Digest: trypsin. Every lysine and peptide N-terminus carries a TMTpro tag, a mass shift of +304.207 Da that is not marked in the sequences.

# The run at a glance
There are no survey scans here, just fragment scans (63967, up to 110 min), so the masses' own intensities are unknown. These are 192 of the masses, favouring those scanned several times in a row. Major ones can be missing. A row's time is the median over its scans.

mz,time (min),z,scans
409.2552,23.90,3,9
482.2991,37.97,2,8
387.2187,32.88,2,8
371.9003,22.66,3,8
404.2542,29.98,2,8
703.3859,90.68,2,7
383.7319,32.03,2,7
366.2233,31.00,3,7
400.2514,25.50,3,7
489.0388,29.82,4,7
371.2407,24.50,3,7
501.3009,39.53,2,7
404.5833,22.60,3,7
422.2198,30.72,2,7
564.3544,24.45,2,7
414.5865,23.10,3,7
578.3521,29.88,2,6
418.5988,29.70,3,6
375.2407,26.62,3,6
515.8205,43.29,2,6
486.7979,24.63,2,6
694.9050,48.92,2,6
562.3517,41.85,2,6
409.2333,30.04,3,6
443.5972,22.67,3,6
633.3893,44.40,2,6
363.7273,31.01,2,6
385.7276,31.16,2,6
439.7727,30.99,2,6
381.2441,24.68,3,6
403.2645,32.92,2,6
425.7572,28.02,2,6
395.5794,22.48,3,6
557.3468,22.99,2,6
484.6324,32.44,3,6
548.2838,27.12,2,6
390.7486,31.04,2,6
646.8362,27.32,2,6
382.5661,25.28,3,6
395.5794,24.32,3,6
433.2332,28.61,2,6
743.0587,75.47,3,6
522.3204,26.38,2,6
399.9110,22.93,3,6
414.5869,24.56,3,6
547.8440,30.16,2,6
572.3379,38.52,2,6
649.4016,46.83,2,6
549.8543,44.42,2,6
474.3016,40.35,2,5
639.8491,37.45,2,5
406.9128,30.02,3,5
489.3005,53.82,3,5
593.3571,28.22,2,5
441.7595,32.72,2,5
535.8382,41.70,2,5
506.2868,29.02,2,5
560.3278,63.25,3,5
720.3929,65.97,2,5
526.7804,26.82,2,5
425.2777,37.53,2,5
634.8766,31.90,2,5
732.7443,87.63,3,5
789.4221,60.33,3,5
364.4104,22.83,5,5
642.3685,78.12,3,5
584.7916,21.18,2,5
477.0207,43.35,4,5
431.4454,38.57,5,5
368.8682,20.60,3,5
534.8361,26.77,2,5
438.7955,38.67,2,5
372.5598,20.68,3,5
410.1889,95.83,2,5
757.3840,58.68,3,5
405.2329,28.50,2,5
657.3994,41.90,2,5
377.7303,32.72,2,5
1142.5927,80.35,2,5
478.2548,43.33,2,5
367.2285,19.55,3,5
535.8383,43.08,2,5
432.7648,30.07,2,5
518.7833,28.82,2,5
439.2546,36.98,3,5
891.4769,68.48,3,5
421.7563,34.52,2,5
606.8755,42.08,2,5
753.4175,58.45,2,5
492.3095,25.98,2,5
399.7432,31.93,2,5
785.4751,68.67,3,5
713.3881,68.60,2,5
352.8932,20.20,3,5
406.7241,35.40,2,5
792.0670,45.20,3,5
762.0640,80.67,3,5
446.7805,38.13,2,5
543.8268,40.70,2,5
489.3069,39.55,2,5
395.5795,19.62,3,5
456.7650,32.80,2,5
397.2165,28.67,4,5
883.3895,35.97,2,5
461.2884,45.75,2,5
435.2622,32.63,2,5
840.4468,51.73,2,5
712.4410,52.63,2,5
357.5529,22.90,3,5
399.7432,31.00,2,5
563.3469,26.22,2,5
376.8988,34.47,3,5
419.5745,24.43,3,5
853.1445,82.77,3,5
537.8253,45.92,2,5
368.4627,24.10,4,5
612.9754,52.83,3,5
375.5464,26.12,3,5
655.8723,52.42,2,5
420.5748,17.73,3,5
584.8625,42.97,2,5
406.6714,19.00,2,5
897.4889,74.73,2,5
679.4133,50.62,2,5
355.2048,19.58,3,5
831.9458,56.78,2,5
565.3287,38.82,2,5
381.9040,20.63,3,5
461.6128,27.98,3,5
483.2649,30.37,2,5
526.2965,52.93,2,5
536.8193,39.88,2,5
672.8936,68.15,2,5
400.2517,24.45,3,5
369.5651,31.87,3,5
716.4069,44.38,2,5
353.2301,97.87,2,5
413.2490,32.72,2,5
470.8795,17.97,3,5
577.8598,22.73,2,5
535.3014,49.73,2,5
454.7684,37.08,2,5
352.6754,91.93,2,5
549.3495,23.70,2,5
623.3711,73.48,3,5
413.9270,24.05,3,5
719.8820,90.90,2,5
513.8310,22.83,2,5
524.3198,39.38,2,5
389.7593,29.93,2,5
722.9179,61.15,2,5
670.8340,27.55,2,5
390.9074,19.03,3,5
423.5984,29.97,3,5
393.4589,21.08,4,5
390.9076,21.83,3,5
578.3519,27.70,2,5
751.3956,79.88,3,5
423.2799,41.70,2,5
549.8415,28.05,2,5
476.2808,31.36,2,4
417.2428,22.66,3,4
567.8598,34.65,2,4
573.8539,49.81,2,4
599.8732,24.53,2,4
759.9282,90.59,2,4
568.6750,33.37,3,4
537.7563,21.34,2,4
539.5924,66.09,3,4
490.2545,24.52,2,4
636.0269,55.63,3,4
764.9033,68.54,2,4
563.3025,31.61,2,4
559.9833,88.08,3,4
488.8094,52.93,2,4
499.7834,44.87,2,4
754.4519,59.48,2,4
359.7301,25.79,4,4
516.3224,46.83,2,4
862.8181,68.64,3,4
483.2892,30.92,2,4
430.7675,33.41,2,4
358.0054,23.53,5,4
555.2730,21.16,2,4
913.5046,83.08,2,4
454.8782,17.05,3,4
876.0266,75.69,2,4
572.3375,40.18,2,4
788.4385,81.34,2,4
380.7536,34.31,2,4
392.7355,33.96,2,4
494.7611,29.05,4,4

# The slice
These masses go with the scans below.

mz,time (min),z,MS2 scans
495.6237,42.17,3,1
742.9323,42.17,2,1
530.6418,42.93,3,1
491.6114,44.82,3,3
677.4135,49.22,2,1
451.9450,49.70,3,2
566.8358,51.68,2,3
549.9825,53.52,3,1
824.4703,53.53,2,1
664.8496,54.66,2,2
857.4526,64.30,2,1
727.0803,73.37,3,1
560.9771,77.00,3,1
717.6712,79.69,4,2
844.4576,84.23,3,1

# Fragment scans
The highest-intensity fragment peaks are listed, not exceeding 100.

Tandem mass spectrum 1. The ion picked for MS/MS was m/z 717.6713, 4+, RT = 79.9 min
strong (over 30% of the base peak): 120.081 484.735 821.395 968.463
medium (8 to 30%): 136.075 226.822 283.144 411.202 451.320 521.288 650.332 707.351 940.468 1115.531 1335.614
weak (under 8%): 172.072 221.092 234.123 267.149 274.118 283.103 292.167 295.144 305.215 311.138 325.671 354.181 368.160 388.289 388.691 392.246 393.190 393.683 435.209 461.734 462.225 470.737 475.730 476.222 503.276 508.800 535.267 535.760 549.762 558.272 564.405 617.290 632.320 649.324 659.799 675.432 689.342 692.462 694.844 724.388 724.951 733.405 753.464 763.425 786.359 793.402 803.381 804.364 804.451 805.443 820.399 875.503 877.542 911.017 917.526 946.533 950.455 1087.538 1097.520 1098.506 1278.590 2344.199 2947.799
Top hit: ALDEALVKGDEAAVNAQLK, probability 0.90
Peak annotations: 451.32 y1, 564.41 y2, 724.95 b8²⁺, 946.53 b13²⁺, 917.53 b6, 911.02 b12²⁺, 305.22 tag ion, 733.41 b4, 877.54 y5, 875.50 b11²⁺, 675.43 y3-NH3, 692.46 y3, 753.46 b9²⁺

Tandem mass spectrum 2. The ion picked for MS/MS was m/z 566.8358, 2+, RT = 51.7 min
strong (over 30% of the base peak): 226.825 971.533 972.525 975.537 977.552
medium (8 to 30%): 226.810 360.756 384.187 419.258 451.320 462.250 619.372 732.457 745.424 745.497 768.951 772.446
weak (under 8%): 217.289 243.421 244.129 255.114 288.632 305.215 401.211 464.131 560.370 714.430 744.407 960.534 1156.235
Top hit: unknown

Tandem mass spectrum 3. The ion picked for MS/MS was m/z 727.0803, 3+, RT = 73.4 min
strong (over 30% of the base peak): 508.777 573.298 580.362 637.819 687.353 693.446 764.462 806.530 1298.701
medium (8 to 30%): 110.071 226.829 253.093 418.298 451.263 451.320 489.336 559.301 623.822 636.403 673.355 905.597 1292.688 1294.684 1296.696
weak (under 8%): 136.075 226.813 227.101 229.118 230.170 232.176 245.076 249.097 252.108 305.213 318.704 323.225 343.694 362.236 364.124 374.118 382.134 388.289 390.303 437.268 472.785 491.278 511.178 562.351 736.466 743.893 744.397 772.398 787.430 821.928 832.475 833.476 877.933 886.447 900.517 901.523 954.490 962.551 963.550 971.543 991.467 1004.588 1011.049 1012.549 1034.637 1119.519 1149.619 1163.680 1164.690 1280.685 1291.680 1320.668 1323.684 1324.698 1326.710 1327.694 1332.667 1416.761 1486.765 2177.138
Top hit: LAFQHDEEVLIEK, probability 0.99
Peak annotations: 637.82 b8²⁺, 508.78 b6²⁺, 573.30 b7²⁺, 580.36 y2, 764.46 b4, 693.45 y3, 806.53 y4, 687.35 b9²⁺, 451.32 y1, 636.40 b3, 489.34 b2, 110.07 imm H, 451.26 b5²⁺, 418.30 b1, 253.09 internal HD, 905.60 y5, 736.47 a4, 562.35 y2-H2O, 744.40 b10²⁺ 13C, 511.18 internal HDEE, 305.21 tag ion, 743.89 b10²⁺, 901.52 b5, 382.13 internal HDE, 374.12 internal DEE, 1034.64 y6, 364.12 internal HDE-H2O, 390.30 a1, 245.08 internal DE, 229.12 internal EV, 1163.68 y7

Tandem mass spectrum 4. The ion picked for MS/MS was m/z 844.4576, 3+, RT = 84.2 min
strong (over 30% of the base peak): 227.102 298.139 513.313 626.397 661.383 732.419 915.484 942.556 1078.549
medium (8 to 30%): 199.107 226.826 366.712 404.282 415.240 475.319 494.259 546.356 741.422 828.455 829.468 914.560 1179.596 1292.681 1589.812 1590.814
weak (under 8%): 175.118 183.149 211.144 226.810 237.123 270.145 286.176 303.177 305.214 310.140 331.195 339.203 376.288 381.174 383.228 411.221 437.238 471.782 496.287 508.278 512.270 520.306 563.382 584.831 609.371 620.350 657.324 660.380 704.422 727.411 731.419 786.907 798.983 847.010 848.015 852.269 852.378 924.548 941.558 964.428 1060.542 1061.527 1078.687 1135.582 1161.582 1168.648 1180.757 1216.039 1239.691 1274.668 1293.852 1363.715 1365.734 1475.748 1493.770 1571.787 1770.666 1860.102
Top hit: VAADAPLPEALTYSSDLPLQR, probability 0.99
Peak annotations: 732.42 b5, 942.56 b7, 661.38 b4, 298.14 internal PEA, 513.31 y4, 626.40 y5, 227.10 internal PE, 915.48 y8, 1078.55 y9, 1179.60 y10, 829.47 b6, 828.46 y7, 404.28 b1, 1590.81 y14 13C, 1292.68 y11, 914.56 a7, 475.32 b2, 1589.81 y14, 741.42 y6, 546.36 b3, 199.11 internal PE-CO, 1363.72 y12, 411.22 internal LPEA, 496.29 y4-NH3, 437.24 internal PLPE, 175.12 y1, 924.55 b7-H2O, 183.15 internal PL-CO, 704.42 a5, 376.29 a1, 211.14 internal PL, 508.28 internal PLPEA, 305.21 tag ion, 1168.65 b9, 512.27 internal PEALT, 1239.69 b10, 1161.58 y10-H2O, 303.18 y2, 286.18 internal ALT, 609.37 y5-NH3, 339.20 internal PLQ, 1060.54 y9-H2O, 1274.67 y11-H2O, 1061.53 y9-NH3

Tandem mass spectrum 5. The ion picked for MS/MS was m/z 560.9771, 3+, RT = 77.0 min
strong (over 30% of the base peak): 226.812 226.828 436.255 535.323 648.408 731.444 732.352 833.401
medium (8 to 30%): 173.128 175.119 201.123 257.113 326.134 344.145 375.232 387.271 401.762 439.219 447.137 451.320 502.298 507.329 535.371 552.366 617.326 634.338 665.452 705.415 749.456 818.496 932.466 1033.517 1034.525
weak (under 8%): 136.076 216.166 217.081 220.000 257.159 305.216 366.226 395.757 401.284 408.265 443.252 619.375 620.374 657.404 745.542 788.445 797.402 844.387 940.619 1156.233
Top hit: MVLTVTDDDLVR, probability 0.99
Peak annotations: 535.32 b2, 833.40 y7, 436.26 b1, 648.41 b3, 731.44 b4-H2O, 732.35 y6, 617.33 y5, 749.46 b4, 387.27 y3, 175.12 y1, 502.30 y4, 1034.53 y9 13C, 1033.52 y9, 932.47 y8, 173.13 internal TV-CO, 201.12 internal TV, 507.33 a2, 344.15 internal DDL, 447.14 internal TDDD, 257.16 y2-NH3, 305.22 tag ion, 217.08 internal TD

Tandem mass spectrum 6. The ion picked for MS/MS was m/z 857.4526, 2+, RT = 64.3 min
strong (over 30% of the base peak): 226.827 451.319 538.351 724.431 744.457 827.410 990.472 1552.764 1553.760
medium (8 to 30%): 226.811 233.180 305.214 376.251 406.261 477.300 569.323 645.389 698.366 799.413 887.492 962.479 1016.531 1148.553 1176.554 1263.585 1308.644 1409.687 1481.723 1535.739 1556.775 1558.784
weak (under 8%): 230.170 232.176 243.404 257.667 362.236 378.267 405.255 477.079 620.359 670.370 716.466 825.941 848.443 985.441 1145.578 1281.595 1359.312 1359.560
Top hit: TYEEYWSK, probability 0.99
Peak annotations: 990.47 b5, 827.41 b4, 538.35 y2, 724.43 y3, 451.32 y1, 698.37 b3, 887.49 y4, 406.26 b1, 1176.55 b6, 305.21 tag ion, 962.48 a5, 569.32 b2, 1308.64 y7, 1148.55 a6, 1016.53 y5, 1263.59 b7, 799.41 a4, 670.37 a3, 848.44 prec-H2O²⁺, 378.27 a1, 1145.58 y6

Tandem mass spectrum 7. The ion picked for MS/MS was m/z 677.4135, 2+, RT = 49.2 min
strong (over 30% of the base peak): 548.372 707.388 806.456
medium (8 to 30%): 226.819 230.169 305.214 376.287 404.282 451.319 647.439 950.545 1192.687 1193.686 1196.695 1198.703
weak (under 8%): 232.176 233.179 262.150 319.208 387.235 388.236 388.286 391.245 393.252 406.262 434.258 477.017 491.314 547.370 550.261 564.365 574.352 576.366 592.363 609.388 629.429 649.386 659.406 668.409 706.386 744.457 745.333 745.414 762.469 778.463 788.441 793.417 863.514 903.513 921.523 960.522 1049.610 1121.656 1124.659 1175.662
Top hit: VSTDVPK, probability 0.99
Peak annotations: 548.37 y2, 707.39 b4, 806.46 b5, 404.28 b1, 647.44 y3, 950.55 y6, 376.29 a1, 305.21 tag ion, 451.32 y1, 491.31 b2, 778.46 a5, 668.41 prec-H2O²⁺, 762.47 y4, 863.51 y5, 592.36 b3, 903.51 b6, 574.35 b3-H2O, 788.44 b5-H2O, 629.43 y3-H2O, 564.37 a3, 744.46 y4-H2O

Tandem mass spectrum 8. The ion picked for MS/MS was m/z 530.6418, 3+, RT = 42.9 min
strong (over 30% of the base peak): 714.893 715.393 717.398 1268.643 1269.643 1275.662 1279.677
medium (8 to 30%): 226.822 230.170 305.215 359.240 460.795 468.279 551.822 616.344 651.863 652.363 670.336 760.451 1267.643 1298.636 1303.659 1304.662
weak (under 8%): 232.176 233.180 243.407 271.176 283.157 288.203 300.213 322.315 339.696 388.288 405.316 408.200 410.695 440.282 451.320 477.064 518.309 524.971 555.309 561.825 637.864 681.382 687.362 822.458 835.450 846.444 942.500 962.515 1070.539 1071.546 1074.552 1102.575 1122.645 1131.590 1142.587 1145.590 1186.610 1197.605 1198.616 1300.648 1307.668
Top hit: YSDKEALR, probability 0.99
Peak annotations: 616.34 b5²⁺, 359.24 y3, 670.34 b3, 652.36 b6²⁺ 13C, 460.80 y5²⁺, 651.86 b6²⁺, 551.82 b4²⁺, 468.28 b1, 305.22 tag ion, 1122.65 y7, 555.31 b2, 518.31 y6²⁺, 561.83 y7²⁺, 271.18 y2-NH3, 288.20 y2, 524.97 prec-NH3³⁺, 440.28 a1

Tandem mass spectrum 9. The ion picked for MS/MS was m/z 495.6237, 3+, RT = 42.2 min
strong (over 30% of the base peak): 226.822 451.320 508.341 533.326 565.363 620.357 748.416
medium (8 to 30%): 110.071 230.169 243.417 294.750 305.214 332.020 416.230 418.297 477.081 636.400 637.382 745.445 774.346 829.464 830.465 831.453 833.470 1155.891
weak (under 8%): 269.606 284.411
Top hit: IDSQTAGGK, probability 0.99
Peak annotations: 565.36 y3, 533.33 b2, 451.32 y1, 620.36 b3, 508.34 y2, 748.42 b4, 636.40 y4, 831.45 b5-H2O, 418.30 b1, 305.21 tag ion

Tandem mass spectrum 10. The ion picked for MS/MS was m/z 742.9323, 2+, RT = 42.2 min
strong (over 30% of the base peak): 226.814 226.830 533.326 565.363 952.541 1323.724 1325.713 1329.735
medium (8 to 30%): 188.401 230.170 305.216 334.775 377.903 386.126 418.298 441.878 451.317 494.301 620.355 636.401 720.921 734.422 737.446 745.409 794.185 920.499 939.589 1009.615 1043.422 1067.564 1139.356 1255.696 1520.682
The same neutral mass as scan 9, at another charge and at about the same time. Recurring here: scan 9's b1, b2, b3, y1, y3 and y4.
Top hit: IDSQTAGGK, probability 0.99
Peak annotations: 952.54 y7, 533.33 b2, 565.36 y3, 418.30 b1, 920.50 b6, 620.36 b3, 1067.56 y8, 734.42 prec-NH3²⁺, 305.22 tag ion, 636.40 y4, 737.45 y5, 451.32 y1

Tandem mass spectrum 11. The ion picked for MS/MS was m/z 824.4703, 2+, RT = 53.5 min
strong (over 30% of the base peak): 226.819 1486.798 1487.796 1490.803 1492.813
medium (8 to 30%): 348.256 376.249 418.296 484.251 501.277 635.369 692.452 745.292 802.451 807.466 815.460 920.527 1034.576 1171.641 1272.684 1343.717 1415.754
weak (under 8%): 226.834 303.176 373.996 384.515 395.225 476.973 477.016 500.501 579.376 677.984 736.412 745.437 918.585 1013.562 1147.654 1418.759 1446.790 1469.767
Top hit: ATGTTAINLPAGTR, probability 0.99
Peak annotations: 1272.68 y13, 376.25 b1, 815.46 prec-H2O²⁺, 1034.58 b8, 1171.64 y12, 501.28 y5, 920.53 b7, 484.25 y5-NH3, 348.26 a1, 635.37 b4, 1013.56 y10, 1147.65 b9, 736.41 b5

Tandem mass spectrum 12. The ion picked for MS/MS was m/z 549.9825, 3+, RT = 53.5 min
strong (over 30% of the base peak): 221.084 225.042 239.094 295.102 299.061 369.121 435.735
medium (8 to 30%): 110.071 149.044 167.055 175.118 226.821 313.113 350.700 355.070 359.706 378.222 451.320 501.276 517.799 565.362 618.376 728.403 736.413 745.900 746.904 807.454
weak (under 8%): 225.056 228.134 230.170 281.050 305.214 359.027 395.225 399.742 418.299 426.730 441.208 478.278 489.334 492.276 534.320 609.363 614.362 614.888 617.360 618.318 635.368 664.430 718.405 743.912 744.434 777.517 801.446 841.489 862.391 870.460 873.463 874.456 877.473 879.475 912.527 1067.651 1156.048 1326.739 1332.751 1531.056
Same neutral mass as scan 11, at another charge and at about the same time. Shared peaks include scan 11's b4, b5 and y5.
Top hit: ATGTTAINLPAGTR, probability 0.90
Peak annotations: 501.28 y5, 728.40 y7, 807.45 b6, 175.12 y1, 736.41 b5, 718.41 b5-H2O, 305.21 tag ion, 614.36 y6, 534.32 b3, 635.37 b4, 617.36 b4-H2O, 841.49 y8, 912.53 y9
Further peaks fit a co-eluting peptide: LAEHDLVNK, 3+, precursor 549.66. Ions: 451.32 y1, 489.33 b2, 565.36 y2, 618.38 b3, 664.43 y3, 777.52 y4, 870.46 b5

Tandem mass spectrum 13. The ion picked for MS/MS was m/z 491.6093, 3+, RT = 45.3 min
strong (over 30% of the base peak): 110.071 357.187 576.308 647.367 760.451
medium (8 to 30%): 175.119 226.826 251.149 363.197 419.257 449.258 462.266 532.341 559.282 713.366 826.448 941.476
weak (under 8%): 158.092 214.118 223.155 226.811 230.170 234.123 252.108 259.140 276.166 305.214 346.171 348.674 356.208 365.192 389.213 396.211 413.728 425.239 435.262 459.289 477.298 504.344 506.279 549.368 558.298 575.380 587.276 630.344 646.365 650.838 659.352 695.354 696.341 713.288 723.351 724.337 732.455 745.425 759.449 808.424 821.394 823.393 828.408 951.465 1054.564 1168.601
Top hit: NLDLHNVSTR, probability 0.99
Peak annotations: 647.37 b3, 576.31 y5, 110.07 imm H, 357.19 y6²⁺, 760.45 b4, 713.37 y6, 462.27 y4, 419.26 b1, 363.20 y3, 532.34 b2, 175.12 y1, 826.45 y7, 941.48 y8, 559.28 y5-NH3, 251.15 internal LH, 449.26 b5²⁺, 346.17 y3-NH3, 413.73 y7²⁺, 506.28 b6²⁺, 732.46 a4, 1054.56 y9, 252.11 internal HN, 158.09 y1-NH3, 259.14 y2-NH3, 558.30 y5-H2O, 223.16 internal LH-CO, 696.34 y6-NH3, 365.19 internal LHN, 504.34 a2, 276.17 y2, 305.21 tag ion, 348.67 y6-NH3²⁺, 214.12 internal NV, 630.34 b3-NH3, 695.35 y6-H2O

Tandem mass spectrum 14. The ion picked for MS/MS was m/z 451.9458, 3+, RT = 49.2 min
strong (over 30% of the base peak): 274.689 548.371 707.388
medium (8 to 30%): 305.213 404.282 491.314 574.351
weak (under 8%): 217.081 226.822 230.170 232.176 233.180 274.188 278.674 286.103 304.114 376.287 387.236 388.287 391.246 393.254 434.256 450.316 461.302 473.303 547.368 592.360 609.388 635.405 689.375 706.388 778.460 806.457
Same neutral mass as scan 7, at another charge and at about the same time. The peaks in common include that scan's b1, b2, b3, b4, b5 and y2.
Top hit: VSTDVPK, probability 0.95
Peak annotations: 707.39 b4, 548.37 y2, 274.69 y2²⁺, 404.28 b1, 305.21 tag ion, 574.35 b3-H2O, 491.31 b2, 592.36 b3, 376.29 a1, 806.46 b5, 778.46 a5, 689.38 b4-H2O, 473.30 b2-H2O, 286.10 internal STD-H2O, 217.08 internal TD, 304.11 internal STD

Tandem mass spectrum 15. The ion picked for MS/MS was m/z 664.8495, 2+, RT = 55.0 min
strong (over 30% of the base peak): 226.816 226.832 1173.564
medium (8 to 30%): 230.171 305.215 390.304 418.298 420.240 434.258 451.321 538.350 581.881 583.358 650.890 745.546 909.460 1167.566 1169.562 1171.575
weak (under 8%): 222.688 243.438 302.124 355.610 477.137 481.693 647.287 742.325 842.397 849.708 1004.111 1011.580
Top hit: unassigned

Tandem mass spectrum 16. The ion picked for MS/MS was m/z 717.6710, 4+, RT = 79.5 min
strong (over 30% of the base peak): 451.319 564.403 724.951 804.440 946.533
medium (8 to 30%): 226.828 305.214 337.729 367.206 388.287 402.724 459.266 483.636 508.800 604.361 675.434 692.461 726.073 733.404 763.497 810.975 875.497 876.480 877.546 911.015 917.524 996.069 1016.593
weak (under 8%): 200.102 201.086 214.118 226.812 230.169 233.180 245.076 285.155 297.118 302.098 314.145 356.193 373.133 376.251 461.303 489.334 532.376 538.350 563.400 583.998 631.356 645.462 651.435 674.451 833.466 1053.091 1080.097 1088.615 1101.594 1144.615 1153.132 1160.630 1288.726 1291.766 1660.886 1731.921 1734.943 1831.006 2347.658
The same precursor as scan 1 and at about the same time. Shared peaks include that scan's b8²⁺, b11²⁺, b12²⁺, b13²⁺, y1, y2, y3 and y5.
Top hit: ALDEALVKGDEAAVNAQLK, probability 0.99
Peak annotations: 451.32 y1, 564.40 y2, 804.44 b5, 724.95 b8²⁺, 946.53 b13²⁺, 917.52 b6, 733.40 b4, 911.02 b12²⁺, 692.46 y3, 810.98 b10²⁺, 875.50 b11²⁺, 604.36 b3, 675.43 y3-NH3, 877.55 y5, 763.50 y4, 305.21 tag ion, 996.07 b14²⁺, 1016.59 b7, 532.38 internal VK, 376.25 b1, 1053.09 b15²⁺, 489.33 b2, 285.16 internal AVN, 314.15 internal NAQ, 373.13 internal GDEA, 674.45 y3-H2O, 200.10 internal AQ, 356.19 internal AAVN, 1088.62 b16²⁺, 302.10 internal GDE, 645.46 internal LVK, 214.12 internal VN, 201.09 internal EA, 245.08 internal DE, 1080.10 b16-NH3²⁺

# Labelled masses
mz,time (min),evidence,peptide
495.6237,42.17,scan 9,IDSQTAGGK
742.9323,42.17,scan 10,IDSQTAGGK
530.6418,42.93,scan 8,YSDKEALR
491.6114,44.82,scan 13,NLDLHNVSTR
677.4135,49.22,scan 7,VSTDVPK
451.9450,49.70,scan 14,VSTDVPK
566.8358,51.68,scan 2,unassigned
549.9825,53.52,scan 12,ATGTTAINLPAGTR
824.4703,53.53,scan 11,ATGTTAINLPAGTR
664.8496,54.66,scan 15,unassigned
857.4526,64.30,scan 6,TYEEYWSK
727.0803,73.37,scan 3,LAFQHDEEVLIEK
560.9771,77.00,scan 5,MVLTVTDDDLVR
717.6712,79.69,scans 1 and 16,ALDEALVKGDEAAVNAQLK
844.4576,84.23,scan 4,VAADAPLPEALTYSSDLPLQR